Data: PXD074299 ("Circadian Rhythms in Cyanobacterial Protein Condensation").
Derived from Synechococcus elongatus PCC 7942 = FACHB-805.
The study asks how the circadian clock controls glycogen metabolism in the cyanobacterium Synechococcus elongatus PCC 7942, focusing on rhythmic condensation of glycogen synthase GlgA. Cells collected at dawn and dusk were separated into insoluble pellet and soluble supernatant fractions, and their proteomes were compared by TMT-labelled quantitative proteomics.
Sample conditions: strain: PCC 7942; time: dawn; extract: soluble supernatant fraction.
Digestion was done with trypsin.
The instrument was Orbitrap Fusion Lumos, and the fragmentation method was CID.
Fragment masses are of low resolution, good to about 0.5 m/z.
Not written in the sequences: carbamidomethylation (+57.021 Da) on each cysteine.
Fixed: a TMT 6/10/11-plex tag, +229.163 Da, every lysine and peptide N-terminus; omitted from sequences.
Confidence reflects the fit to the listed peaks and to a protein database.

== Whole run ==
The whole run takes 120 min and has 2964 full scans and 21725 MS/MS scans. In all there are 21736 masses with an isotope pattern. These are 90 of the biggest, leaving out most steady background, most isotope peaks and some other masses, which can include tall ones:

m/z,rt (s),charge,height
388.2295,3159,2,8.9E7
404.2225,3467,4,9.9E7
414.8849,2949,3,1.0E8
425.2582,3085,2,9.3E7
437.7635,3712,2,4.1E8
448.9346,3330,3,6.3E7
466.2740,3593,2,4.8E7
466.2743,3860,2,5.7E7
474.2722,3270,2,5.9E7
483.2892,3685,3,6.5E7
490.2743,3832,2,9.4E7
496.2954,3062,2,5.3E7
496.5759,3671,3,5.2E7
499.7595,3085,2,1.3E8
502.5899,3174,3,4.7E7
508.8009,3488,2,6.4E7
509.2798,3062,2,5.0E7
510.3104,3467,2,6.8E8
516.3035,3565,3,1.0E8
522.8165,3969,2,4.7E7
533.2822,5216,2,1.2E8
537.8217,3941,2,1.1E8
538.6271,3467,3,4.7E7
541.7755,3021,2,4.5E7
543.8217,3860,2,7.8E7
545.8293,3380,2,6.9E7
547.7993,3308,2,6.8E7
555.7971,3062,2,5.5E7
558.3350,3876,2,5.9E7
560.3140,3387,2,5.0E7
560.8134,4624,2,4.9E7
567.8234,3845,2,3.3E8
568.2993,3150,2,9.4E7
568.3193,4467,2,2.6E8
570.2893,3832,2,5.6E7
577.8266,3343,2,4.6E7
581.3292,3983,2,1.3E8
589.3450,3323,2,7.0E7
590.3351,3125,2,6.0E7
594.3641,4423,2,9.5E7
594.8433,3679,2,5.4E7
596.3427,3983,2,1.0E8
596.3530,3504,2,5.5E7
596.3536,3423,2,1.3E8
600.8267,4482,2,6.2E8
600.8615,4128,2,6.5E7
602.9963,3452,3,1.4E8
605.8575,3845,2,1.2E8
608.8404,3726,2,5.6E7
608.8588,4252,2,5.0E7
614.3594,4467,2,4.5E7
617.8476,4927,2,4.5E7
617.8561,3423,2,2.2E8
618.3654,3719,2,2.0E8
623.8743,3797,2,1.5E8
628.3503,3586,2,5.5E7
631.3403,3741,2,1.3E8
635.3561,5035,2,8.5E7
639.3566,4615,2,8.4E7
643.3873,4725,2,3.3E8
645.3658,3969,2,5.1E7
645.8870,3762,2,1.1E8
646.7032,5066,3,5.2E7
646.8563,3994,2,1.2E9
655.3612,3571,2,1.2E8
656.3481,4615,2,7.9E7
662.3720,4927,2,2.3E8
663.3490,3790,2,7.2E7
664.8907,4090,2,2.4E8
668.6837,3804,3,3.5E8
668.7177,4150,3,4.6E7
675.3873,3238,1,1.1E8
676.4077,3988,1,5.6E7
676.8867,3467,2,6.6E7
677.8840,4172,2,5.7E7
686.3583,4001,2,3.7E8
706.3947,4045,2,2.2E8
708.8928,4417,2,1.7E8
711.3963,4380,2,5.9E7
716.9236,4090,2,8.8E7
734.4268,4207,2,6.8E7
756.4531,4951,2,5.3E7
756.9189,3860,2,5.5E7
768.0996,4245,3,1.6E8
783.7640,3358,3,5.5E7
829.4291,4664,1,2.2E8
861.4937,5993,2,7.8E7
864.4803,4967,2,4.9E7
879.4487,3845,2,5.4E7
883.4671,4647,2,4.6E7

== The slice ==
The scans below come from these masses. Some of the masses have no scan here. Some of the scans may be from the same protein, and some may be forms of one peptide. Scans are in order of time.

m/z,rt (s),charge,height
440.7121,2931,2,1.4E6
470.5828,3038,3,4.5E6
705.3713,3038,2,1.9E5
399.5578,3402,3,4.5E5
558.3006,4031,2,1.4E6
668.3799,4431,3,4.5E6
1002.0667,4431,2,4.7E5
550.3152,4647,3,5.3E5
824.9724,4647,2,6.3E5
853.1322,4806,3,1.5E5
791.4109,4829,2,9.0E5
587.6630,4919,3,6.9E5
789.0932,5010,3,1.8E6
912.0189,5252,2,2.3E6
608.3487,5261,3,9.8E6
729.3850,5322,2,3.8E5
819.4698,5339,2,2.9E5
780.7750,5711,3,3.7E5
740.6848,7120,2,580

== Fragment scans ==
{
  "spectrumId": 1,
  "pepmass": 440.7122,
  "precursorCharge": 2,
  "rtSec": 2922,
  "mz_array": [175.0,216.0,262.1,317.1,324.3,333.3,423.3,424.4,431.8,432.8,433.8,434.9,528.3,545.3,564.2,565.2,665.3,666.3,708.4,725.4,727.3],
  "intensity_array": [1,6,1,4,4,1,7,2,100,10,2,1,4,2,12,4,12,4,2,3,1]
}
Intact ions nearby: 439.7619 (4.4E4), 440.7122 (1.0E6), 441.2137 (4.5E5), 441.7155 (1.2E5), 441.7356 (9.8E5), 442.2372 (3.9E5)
Ranked matches: not identified

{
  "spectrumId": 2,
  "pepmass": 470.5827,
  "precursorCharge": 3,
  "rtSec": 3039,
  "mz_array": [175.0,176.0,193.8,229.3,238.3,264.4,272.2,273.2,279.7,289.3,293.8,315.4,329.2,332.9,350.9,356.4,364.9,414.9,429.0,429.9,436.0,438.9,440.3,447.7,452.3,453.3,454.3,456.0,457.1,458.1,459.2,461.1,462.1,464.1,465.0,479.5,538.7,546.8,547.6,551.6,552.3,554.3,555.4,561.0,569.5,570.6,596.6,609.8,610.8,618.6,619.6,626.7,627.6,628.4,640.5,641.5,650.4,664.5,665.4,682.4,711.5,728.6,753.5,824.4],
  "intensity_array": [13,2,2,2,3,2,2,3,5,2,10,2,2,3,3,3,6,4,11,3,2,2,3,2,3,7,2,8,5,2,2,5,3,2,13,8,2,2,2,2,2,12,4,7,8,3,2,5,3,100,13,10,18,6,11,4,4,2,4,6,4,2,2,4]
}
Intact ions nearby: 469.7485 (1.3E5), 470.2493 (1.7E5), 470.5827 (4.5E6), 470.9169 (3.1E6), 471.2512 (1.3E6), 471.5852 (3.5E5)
Ranked matches:
#1 RAEAAQTYDR (99%)
Source protein: Uncharacterized protein (Synpcc7942_1364, Q31NH5)
Interpreted peaks:
b9++: 618.6
y1+: 175.0
parent-H2O+++: 465.0
y4+: 554.3
b6++: 429.0
b4-NH3+: 640.5
b3++: 293.8
b3-NH3+: 569.5
b7++: 479.5
b8++: 561.0
y3+: 453.3
b5++: 364.9
y5+: 682.4
y7+: 824.4
b4-NH3+ iso1: 641.5
y4+ iso1: 555.4
b3-NH3+ iso1: 570.6
b2-NH3+: 440.3
y3+ iso1: 454.3

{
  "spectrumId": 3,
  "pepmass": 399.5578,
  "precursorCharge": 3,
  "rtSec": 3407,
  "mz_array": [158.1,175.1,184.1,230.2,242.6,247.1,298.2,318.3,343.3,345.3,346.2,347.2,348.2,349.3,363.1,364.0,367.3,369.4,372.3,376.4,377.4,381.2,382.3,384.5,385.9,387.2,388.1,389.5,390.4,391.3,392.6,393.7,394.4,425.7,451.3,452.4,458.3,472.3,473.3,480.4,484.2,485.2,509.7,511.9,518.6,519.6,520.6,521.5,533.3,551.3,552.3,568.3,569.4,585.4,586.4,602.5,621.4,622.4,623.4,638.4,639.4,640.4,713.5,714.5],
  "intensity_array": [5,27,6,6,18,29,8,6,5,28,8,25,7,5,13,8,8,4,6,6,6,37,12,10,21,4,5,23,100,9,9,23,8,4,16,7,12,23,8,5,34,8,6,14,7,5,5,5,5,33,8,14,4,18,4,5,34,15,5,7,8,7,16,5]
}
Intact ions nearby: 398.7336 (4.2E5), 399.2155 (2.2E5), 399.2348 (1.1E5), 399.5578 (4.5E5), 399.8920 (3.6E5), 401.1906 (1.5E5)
Ranked matches:
#1 LELQHGDR (99%)
Source protein: Penicillin-binding protein 1A (Synpcc7942_2000, Q31LN9)
Interpreted peaks:
y4+: 484.2
y1+: 175.1
y3+: 347.2
parent-H2O+++: 393.7
b2+: 472.3
b3+: 585.4
y4++ or y6+++: 242.6
b4+: 713.5
b7++: 511.9
y4+ iso1: 485.2
b2+ iso1: 473.3
b4+ iso1: 714.5
y1-NH3+: 158.1
b1+: 343.3
b3+ iso1: 586.4

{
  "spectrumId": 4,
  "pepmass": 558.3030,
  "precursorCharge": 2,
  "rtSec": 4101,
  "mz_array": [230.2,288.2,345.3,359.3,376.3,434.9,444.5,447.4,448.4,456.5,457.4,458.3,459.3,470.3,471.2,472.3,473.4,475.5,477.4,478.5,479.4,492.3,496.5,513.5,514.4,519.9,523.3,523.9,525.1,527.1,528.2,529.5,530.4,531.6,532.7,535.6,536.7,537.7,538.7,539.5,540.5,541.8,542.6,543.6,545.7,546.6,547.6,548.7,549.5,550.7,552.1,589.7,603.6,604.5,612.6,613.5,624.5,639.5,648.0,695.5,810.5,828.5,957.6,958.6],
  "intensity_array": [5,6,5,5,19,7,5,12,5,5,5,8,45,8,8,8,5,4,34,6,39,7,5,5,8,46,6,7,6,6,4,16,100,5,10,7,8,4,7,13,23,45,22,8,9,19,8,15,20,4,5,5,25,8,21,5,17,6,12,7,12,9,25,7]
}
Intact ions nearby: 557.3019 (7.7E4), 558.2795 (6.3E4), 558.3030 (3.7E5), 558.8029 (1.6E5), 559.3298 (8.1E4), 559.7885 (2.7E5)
Ranked matches: no reliable match

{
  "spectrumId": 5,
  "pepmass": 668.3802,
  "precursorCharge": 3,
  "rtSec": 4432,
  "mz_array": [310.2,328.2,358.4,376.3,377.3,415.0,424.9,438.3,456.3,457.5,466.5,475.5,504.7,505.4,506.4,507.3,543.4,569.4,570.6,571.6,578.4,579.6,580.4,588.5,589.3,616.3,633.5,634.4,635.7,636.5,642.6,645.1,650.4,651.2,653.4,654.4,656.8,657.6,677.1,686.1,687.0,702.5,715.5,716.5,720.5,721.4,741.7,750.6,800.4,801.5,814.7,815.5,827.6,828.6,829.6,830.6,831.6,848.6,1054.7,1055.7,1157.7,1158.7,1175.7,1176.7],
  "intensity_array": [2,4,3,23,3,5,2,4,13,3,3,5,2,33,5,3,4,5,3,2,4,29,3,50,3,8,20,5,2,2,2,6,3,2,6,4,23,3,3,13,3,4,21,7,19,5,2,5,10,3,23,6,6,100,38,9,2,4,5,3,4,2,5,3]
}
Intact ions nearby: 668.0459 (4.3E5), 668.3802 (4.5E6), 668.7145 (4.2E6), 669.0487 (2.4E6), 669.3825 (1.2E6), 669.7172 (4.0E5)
Ranked matches:
#1 CLIVIPETQSQEK (99%)
Source protein: cysteine synthase (Synpcc7942_0171, Q31RW6)
Interpreted peaks:
b5+: 828.6
a3+ or y8++: 588.5
b5+ iso1: 829.6
y2+: 505.4
y8-H2O++: 579.6
y1+: 376.3
b12++: 814.7
b4+: 715.5
y3+: 633.5
y4+: 720.5
b10++: 686.1
b4+ iso1: 716.5
y9++: 645.1
y8+: 1175.7
y3+ iso1: 634.4
b7+: 1054.7
y2+ iso1: 506.4
y4+ iso1: 721.4
y5+: 848.6
b8++: 578.4
y4-H2O+: 702.5
y8+ iso1: 1176.7
y1+ iso1: 377.3
b7+ iso1: 1055.7

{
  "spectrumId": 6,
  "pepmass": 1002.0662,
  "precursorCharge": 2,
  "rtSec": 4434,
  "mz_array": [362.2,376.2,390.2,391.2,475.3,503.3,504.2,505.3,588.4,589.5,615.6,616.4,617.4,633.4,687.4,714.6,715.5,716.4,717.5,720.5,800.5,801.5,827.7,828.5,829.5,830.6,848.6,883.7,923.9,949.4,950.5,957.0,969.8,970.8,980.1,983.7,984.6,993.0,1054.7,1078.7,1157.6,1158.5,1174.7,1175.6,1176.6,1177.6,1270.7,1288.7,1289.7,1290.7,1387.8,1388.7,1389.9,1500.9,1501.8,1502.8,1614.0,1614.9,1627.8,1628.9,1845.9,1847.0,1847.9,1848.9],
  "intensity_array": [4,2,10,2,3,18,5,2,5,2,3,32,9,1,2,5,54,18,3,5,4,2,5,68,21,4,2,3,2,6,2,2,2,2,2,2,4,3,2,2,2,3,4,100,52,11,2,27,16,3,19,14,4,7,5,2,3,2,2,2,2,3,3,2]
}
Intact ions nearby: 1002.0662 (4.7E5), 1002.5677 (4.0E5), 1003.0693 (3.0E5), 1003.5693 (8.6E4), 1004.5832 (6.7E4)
The same neutral mass as scan 5, in a different charge state and at about the same time. Recurring here: that scan's b4+, b5+, b7+, y1+, y2+, y3+, y4+ and y8+.
Ranked matches:
#1 CLIVIPETQSQEK (99%)
Source protein: cysteine synthase (Synpcc7942_0171, Q31RW6)
Interpreted peaks:
y8+: 1175.6
b5+: 828.5
b4+: 715.5
y8+ iso1: 1176.6
b3+: 616.4
y9+: 1288.7
b5+ iso1: 829.5
y10+: 1387.8
b4+ iso1: 716.4
b2+: 503.3
y9+ iso1: 1289.7
y10+ iso1: 1388.7
b1+: 390.2
b3+ iso1: 617.4
y11+: 1500.9
y6+: 949.4
a3+: 588.4
y4+: 720.5
b2+ iso1: 504.2
y11+ iso1: 1501.8
a5+: 800.5
a1+: 362.2
a2+: 475.3
y12+: 1614.0
y8-NH3+: 1158.5
parent-H2O++: 993.0
y8-H2O+: 1157.6
y6+ iso1: 950.5
a4+: 687.4
y2+: 505.3
y1+: 376.2
b7+: 1054.7
b12+ iso1: 1628.9
y12+ iso1: 1614.9
b12+: 1627.8
b1+ iso1: 391.2
y9-H2O+: 1270.7
y3+: 633.4

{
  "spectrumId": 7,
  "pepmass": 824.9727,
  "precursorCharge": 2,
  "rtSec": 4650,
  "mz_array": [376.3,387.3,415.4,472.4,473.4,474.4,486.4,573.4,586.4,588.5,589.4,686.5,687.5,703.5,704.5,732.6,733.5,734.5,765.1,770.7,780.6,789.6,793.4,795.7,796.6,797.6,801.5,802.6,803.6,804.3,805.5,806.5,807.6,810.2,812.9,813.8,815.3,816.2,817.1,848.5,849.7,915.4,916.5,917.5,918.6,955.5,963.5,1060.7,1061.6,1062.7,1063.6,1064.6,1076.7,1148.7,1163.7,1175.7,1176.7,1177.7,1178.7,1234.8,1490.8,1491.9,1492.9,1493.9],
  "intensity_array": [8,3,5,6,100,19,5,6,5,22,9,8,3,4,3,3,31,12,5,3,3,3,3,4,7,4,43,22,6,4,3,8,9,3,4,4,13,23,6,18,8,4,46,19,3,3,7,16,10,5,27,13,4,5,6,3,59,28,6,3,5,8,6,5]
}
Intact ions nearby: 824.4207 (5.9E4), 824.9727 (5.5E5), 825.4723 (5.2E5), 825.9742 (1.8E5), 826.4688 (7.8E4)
Ranked matches:
#1 GQASLDDFIPK (99%)
Source protein: A LysR family protein (rbcR, Q99QJ5)
Interpreted peaks:
y2+: 473.4
b9+: 1176.7
b7+: 916.5
b6+: 801.5
y4+: 733.5
b9+ iso1: 1177.7
b8+: 1063.6
parent-H2O++: 816.2
b6+ iso1: 802.6
b7+ iso1: 917.5
y2+ iso1: 474.4
y5+: 848.5
b8+ iso1: 1064.6
y4+ iso1: 734.5
y5+ iso1: 849.7
b5+: 686.5
y1+: 376.3
y6+: 963.5
b4+: 573.4
y8+: 1163.7
b3+: 486.4
y3+: 586.4
a9+: 1148.7
b2+: 415.4
y7+: 1076.7
y9+: 1234.8
b5+ iso1: 687.5
a2+: 387.3

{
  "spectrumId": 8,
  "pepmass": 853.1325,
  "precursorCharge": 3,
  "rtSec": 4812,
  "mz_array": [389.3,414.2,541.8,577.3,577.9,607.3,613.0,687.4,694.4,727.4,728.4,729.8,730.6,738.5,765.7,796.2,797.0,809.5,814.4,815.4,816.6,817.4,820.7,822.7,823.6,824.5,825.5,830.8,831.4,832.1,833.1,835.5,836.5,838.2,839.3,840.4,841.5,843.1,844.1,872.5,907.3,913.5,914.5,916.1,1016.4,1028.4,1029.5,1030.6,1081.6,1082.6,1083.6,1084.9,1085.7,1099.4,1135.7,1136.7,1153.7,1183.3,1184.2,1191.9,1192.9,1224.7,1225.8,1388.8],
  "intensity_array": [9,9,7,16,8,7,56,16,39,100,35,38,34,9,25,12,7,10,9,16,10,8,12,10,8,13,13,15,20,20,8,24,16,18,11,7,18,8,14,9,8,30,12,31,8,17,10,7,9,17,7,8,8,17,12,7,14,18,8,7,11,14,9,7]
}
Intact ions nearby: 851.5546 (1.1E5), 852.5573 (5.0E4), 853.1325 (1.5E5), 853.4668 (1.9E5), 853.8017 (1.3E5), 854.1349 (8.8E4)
Ranked matches:
#1 SLGTVQGPIAAYAADGEPLQTLR (99%)
Source protein: Penicillin-binding protein 1A (Synpcc7942_2000, Q31LN9)
Interpreted peaks:
y6+: 727.4
b11++: 613.0
b12++: 694.4
b13++: 729.8
y6+ iso1: 728.4
b17++: 916.1
y8+: 913.5
b14++: 765.7
b22-H2O++: 1183.3
y9+: 1028.4
b9+: 1082.6
y10+: 1099.4
b6+: 815.4
b5+: 687.4
b10+: 1153.7
b11+: 1224.7
y8+ iso1: 914.5
b21++ or b10-H2O+: 1135.7
b6+ iso1: 816.6
y9+ iso1: 1029.5
b11+ iso1: 1225.8
b7+: 872.5
y10-H2O+: 1081.6
y3+: 389.3
y14++: 738.5
b22++: 1191.9
b9+ iso1: 1083.6

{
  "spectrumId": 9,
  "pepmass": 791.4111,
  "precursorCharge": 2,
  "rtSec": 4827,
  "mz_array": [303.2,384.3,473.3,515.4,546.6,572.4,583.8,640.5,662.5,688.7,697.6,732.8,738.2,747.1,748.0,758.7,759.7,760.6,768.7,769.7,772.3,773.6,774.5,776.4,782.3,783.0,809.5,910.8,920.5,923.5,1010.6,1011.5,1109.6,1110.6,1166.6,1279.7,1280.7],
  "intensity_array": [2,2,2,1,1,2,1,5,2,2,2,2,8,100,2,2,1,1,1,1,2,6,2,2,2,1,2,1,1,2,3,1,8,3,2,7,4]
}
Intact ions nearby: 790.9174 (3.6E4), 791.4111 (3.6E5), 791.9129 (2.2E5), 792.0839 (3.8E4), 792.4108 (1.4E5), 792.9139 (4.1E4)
Ranked matches:
#1 DGLFM(+15.99)GGSVGINVA (99%)
Source protein: cysteine synthase (Synpcc7942_0171, Q31RW6)
Interpreted peaks:
b9+: 1109.6
b11+: 1279.7
y9+: 773.6
b11+ iso1: 1280.7
b8+: 1010.6
b9+ iso1: 1110.6
b4+: 662.5
y9+ iso1: 774.5
y5+: 473.3
b2-H2O+: 384.3
b5+: 809.5
y6+: 572.4
b10+: 1166.6
b7+: 923.5
b8+ iso1: 1011.5

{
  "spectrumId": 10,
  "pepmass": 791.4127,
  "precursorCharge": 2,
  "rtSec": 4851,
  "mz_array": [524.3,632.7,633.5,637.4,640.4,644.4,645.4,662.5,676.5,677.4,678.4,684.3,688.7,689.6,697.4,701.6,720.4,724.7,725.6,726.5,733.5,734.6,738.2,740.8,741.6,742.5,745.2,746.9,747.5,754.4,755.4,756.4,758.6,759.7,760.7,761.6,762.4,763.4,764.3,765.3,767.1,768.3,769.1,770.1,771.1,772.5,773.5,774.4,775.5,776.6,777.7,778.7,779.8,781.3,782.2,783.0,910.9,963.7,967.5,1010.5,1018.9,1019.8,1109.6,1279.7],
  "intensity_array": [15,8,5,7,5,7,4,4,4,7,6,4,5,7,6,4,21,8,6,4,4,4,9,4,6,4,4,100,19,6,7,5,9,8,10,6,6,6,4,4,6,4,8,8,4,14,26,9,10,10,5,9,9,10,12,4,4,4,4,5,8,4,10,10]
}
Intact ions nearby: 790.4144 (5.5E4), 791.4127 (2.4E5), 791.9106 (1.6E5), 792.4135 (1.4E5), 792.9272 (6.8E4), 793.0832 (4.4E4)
Same precursor as scan 9 and at about the same time. The peaks in common include that scan's b4+, b8+, b9+, b11+ and y9+.
Ranked matches:
#1 DGLFM(+15.99)GGSVGINVA (80%)
Source protein: cysteine synthase (Synpcc7942_0171, Q31RW6), if the peptide is right
Interpreted peaks:
y9+: 773.5
parent-H2O++: 782.2
a5+: 781.3
b9+: 1109.6
b11+: 1279.7
y9+ iso1: 774.4
b4-H2O+: 644.4
y9-H2O+: 755.4
b8+: 1010.5
b4+: 662.5

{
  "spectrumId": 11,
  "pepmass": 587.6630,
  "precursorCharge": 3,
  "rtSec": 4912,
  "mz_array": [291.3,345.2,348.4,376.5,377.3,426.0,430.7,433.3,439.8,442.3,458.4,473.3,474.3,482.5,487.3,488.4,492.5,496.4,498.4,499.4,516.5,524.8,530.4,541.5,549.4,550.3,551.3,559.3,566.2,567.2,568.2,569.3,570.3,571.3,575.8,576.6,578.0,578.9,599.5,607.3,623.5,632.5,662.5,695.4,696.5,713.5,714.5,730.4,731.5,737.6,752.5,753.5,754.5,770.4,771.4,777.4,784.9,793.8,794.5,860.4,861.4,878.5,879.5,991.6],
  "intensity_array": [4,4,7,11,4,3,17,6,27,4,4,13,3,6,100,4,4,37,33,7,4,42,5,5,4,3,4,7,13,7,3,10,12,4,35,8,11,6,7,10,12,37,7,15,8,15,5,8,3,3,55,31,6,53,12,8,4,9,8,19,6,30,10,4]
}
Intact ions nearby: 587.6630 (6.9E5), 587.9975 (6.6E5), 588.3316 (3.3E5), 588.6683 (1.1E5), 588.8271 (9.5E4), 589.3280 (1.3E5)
Ranked matches:
#1 N(+0.98)GFIDTIGNTPLIR (98%)
Source protein: cysteine synthase (Synpcc7942_0171, Q31RW6)
Interpreted peaks:
b7-H2O++: 487.3
y7+: 770.4
b8++: 524.8
b10++: 632.5
b7++: 496.4
y4+: 498.4
b6+: 878.5
b6-H2O+: 860.4
y6-H2O+: 695.4
y6+: 713.5
y7+ iso1: 771.4
b10-H2O++: 623.5
y11++: 607.3
b6+ iso1: 879.5
b13++: 793.8
y6-H2O+ iso1: 696.5
b5+: 777.4
b4+: 662.5
y5+: 599.5
y4+ iso1: 499.4
y6+ iso1: 714.5
y8++: 442.3
b3+: 549.4
b1+: 345.2
b7+: 991.6

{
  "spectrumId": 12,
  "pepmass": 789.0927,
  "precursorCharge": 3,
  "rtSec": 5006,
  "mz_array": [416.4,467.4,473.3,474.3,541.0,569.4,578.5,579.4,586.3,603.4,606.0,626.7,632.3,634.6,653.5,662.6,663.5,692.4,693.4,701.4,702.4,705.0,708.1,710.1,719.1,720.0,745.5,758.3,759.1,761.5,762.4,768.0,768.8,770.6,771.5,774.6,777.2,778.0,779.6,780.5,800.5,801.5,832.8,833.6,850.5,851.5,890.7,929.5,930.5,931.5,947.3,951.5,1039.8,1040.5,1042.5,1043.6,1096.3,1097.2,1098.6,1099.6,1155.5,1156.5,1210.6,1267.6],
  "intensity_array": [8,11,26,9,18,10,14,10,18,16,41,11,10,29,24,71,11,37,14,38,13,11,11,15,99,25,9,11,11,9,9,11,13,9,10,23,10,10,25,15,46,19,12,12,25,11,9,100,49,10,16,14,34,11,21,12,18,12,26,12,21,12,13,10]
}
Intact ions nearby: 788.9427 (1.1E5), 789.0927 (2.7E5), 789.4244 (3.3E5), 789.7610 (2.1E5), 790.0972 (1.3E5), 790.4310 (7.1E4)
Ranked matches:
#1 SVYISATM(+15.99)GPAIEVDINALR (99%)
Source protein: Large ribosomal subunit protein uL1 (rplA, Q31QK4)
Interpreted peaks:
y8+: 929.5
b12++: 719.1
b11++: 662.6
y8+ iso1: 930.5
y7+: 800.5
y11++: 606.0
y6+: 701.4
b4+: 692.4
b18++: 1039.8
y12++: 634.6
b8+: 1098.6
y4+: 473.3
b6+: 850.5
b11-H2O++: 653.5
b13-H2O++: 774.6
b9+: 1155.5
y9+: 1042.5
y7+ iso1: 801.5
y5+: 586.3
b19++: 1096.3
b16++: 947.3
b4+ iso1: 693.4
b7+: 951.5
y6+ iso1: 702.4
y11+: 1210.6
b8+ iso1: 1099.6
b9+ iso1: 1156.5
y9+ iso1: 1043.6
y14++: 758.3
y13++: 708.1
b10++: 626.7
b6+ iso1: 851.5
y12+: 1267.6
y4+ iso1: 474.3
b5-H2O+: 761.5
b15++: 890.7
b2+: 416.4

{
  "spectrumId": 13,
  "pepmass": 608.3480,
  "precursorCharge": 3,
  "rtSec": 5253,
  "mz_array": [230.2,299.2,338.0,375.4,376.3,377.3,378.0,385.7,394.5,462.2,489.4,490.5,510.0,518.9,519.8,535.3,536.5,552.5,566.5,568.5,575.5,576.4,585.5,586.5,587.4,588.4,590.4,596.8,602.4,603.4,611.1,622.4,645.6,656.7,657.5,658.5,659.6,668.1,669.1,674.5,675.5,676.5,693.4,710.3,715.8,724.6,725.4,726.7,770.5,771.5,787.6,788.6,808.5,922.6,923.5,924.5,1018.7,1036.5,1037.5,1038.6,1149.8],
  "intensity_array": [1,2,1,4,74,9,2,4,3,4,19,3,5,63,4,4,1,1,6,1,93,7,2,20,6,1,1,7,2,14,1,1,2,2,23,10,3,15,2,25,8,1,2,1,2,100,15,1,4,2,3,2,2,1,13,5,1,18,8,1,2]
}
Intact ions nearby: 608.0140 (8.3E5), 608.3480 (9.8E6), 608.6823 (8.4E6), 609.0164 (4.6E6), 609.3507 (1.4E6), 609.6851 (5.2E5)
Ranked matches:
#1 ASFSADDLLANLK (99%)
Source protein: Large ribosomal subunit protein uL1 (rplA, Q31QK4)
Interpreted peaks:
b12++: 724.6
b9++: 575.5
y1+: 376.3
b8++: 518.9
y4+: 674.5
y4-NH3+: 657.5
y3-NH3+: 586.5
y2+: 489.4
b8+: 1036.5
b11++: 668.1
y3+: 603.4
b7+: 923.5
y4-NH3+ iso1: 658.5
y1+ iso1: 377.3
b8+ iso1: 1037.5
y3-NH3+ iso1: 587.4
b7+ iso1: 924.5
b8-H2O++: 510.0
y5-NH3+: 770.5
b7++: 462.2
b3+: 535.3
y5+: 787.6
y2+ iso1: 490.5
y5++: 394.5
y3-H2O+: 585.5
y5-NH3+ iso1: 771.5
b6+: 808.5
y5+ iso1: 788.6
b3+ iso1: 536.5

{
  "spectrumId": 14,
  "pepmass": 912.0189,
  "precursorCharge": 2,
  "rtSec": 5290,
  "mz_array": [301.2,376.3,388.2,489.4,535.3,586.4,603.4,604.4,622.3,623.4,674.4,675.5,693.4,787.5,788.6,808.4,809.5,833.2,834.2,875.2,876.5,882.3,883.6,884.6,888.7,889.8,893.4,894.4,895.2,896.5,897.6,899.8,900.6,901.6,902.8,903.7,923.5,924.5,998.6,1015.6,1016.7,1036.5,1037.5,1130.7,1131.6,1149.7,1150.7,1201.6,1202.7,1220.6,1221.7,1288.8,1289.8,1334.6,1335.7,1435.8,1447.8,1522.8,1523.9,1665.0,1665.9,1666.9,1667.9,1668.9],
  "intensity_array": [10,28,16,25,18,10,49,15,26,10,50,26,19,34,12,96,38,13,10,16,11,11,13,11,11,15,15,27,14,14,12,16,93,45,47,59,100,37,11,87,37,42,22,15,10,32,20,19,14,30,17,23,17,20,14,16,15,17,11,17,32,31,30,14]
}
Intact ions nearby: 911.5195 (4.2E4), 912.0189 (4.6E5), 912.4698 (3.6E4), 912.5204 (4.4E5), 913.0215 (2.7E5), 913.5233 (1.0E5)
Same neutral mass as scan 13, at another charge. Recurring here: scan 13's b6+, b7+, b8+, y1+, y2+, y3+, y4+ and y5+.
Ranked matches:
#1 ASFSADDLLANLK (99%)
Source protein: Large ribosomal subunit protein uL1 (rplA, Q31QK4)
Interpreted peaks:
b7+: 923.5
b6+: 808.4
y6+: 900.6
y7+: 1015.6
y4+: 674.4
y3+: 603.4
parent-H2O++: 902.8
y6+ iso1: 901.6
b8+: 1036.5
b6+ iso1: 809.5
b7+ iso1: 924.5
y7+ iso1: 1016.7
y5+: 787.5
b9+: 1149.7
b10+: 1220.6
y1+: 376.3
y4+ iso1: 675.5
b4+: 622.3
y2+: 489.4
y10+: 1288.8
b8+ iso1: 1037.5
b11+: 1334.6
b9+ iso1: 1150.7
y9+: 1201.6
b5+: 693.4
b3+: 535.3
b10+ iso1: 1221.7
y12+: 1522.8
y10+ iso1: 1289.8
b2+: 388.2
y11+: 1435.8
y8+: 1130.7
b12+: 1447.8
y9+ iso1: 1202.7
b11+ iso1: 1335.7
y6-NH3+: 883.6
y5+ iso1: 788.6
y7-NH3+: 998.6
y12+ iso1: 1523.9
b1+: 301.2
y3-NH3+: 586.4
b4+ iso1: 623.4

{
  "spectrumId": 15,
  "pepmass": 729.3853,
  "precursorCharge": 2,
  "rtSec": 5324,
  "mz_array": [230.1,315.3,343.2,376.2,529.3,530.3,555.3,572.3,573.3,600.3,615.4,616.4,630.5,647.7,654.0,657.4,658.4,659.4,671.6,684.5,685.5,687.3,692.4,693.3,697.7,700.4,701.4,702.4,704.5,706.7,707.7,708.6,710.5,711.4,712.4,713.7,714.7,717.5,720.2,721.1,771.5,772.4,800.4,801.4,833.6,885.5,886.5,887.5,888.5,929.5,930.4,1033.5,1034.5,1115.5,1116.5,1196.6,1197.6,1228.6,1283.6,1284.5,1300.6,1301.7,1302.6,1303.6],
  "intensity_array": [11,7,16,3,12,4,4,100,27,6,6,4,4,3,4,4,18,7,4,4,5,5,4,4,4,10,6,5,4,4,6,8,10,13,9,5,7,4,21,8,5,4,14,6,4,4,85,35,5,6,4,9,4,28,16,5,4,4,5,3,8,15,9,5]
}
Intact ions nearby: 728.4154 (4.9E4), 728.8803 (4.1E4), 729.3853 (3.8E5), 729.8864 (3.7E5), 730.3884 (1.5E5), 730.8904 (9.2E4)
Ranked matches:
#1 IWELDFYSR (99%)
Source protein: Uncharacterized protein SED0024 (SED0024, Q79PG5)
Interpreted peaks:
y4+: 572.3
b5+: 886.5
b5+ iso1: 887.5
y8+: 1115.5
y4+ iso1: 573.3
parent-H2O++: 720.2
b3+: 658.4
y8+ iso1: 1116.5
b1+: 343.2
y6+: 800.4
b2+: 529.3
b6+: 1033.5
b3+ iso1: 659.4
a1+: 315.3
y7+: 929.5
y6+ iso1: 801.4
y5+: 687.3
b4+: 771.5
b8+: 1283.6
b7+: 1196.6
b6+ iso1: 1034.5
y4-NH3+: 555.3
y7+ iso1: 930.4
a3+: 630.5
b7+ iso1: 1197.6
b2+ iso1: 530.3
b8+ iso1: 1284.5

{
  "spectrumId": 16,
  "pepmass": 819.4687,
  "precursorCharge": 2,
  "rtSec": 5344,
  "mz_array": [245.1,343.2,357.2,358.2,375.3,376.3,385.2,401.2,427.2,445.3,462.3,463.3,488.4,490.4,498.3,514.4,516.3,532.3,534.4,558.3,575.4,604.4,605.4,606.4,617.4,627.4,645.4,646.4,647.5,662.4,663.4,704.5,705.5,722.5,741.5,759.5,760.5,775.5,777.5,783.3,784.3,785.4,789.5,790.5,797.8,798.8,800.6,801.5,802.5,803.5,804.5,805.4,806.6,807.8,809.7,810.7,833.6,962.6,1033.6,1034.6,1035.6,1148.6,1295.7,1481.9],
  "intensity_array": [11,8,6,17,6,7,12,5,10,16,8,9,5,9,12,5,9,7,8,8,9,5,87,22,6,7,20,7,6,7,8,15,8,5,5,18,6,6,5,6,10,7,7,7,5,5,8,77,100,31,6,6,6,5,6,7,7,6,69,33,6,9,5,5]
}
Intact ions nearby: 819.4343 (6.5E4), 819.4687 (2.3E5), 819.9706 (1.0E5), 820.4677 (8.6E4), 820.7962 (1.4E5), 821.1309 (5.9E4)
Ranked matches:
#1 LFN(+0.98)AEWLASK (98%)
Source protein: cysteine synthase (Synpcc7942_0171, Q31RW6)
Interpreted peaks:
b3+: 605.4
y7+: 1033.6
y7+ iso1: 1034.6
b3+ iso1: 606.4
y2-H2O+: 445.3
y3-H2O+: 516.3
y2+: 463.3
y8+: 1148.6
b2+: 490.4
b1+: 343.2
a2+: 462.3
y3+: 534.4
y5+: 833.6
y1+: 376.3
b5+: 805.4
y6+: 962.6
a5+: 777.5
y9+: 1295.7

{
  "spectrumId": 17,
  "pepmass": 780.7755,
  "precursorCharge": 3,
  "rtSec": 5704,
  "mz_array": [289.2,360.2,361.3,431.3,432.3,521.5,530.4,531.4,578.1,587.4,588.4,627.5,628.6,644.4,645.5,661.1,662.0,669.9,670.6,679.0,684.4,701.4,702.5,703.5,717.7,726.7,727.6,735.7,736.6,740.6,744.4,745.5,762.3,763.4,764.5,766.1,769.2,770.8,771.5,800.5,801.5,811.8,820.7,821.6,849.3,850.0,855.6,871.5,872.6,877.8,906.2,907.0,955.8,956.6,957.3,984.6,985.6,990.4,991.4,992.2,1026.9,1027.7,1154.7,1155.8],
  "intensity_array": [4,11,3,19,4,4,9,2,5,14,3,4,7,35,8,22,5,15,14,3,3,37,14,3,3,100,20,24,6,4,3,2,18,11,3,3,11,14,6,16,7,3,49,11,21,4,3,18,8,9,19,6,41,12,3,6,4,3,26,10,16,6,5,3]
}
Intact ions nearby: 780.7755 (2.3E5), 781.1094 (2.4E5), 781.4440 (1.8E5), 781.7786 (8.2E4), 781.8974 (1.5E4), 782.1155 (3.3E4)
Ranked matches:
#1 AIAAALDEGLTTIAVGGGVAANR (99%)
Source protein: tRNA N6-adenosine threonylcarbamoyltransferase (tsaD, Q31NT8)
Interpreted peaks:
b13-H2O++: 726.7
b15++: 820.7
b19++: 955.8
y8+: 701.4
y7+: 644.4
b20++: 991.4
b13++: 735.7
b16++: 849.3
b18++: 906.2
y4+: 431.3
y10+: 871.5
b21++: 1026.9
y9+: 800.5
b12-H2O++ or y15-H2O++: 669.9
b14++: 770.8
y6+: 587.4
y8+ iso1: 702.5
y3+: 360.2
y5+: 530.4
b17++: 877.8
y7+ iso1: 645.5
y10+ iso1: 872.6
b11++: 628.6
y9+ iso1: 801.5
b10+: 1154.7
b6+: 740.6
y2+: 289.2
y4+ iso1: 432.3
b5+: 627.5
y6+ iso1: 588.4
b7+: 855.6
y8-NH3+: 684.4
y3+ iso1: 361.3
b10+ iso1: 1155.8
y5+ iso1: 531.4

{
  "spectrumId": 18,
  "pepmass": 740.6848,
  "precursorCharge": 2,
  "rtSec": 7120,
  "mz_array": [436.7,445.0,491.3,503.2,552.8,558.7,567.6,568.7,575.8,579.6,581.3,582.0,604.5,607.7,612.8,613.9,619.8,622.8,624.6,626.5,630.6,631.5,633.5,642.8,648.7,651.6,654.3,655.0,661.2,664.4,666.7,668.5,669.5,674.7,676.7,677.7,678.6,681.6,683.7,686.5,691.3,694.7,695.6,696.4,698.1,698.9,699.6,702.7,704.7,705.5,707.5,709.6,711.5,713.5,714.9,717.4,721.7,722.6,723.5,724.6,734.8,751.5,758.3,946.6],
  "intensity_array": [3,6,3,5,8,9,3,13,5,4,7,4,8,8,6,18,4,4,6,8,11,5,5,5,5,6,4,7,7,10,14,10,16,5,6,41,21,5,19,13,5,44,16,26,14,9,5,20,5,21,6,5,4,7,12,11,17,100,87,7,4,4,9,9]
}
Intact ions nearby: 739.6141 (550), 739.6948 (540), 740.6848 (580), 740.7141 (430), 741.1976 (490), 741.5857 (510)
Ranked matches: no reliable match

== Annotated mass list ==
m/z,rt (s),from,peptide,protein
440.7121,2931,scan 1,not assigned,-
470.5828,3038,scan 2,RAEAAQTYDR,Uncharacterized protein (Q31NH5)
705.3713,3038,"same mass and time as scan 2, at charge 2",RAEAAQTYDR,Uncharacterized protein (Q31NH5)
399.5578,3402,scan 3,LELQHGDR,Penicillin-binding protein 1A (Q31LN9)
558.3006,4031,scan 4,not assigned,-
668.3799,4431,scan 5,CLIVIPETQSQEK,cysteine synthase (Q31RW6)
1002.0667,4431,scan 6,CLIVIPETQSQEK,cysteine synthase (Q31RW6)
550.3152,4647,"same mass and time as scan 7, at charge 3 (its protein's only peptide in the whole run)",GQASLDDFIPK,rbcR (rests on one peptide)
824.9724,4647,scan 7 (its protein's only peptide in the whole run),GQASLDDFIPK,rbcR (rests on one peptide)
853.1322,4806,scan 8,SLGTVQGPIAAYAADGEPLQTLR,Penicillin-binding protein 1A (Q31LN9)
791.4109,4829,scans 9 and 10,DGLFM(+15.99)GGSVGINVA,cysteine synthase (Q31RW6)
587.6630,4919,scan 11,N(+0.98)GFIDTIGNTPLIR,cysteine synthase (Q31RW6)
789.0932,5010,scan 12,SVYISATM(+15.99)GPAIEVDINALR,rplA
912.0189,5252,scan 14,ASFSADDLLANLK,rplA
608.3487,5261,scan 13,ASFSADDLLANLK,rplA
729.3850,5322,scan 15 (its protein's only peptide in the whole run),IWELDFYSR,Uncharacterized protein SED0024 (Q79PG5) (rests on one peptide)
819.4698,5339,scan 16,LFN(+0.98)AEWLASK,cysteine synthase (Q31RW6)
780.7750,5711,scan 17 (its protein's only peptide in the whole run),AIAAALDEGLTTIAVGGGVAANR,tsaD (rests on one peptide)
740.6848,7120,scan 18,not assigned,-

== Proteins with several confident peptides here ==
- Scans 3 and 8: 2 peptides of Penicillin-binding protein 1A (Synpcc7942_2000, Q31LN9). These scans cover residues 115-122 and 178-200 of its 740 residues.
- Scans 5, 6, 9, 11 and 16: 4 peptides of cysteine synthase (Synpcc7942_0171, Q31RW6). These scans cover residues 49-62, 134-146, 311-324 and 354-363 of its 372 residues. Scan 10 may belong here too.
- Scans 12, 13 and 14: 2 peptides of Large ribosomal subunit protein uL1 (rplA, Q31QK4). These scans cover residues 178-190 and 211-230 of its 237 residues.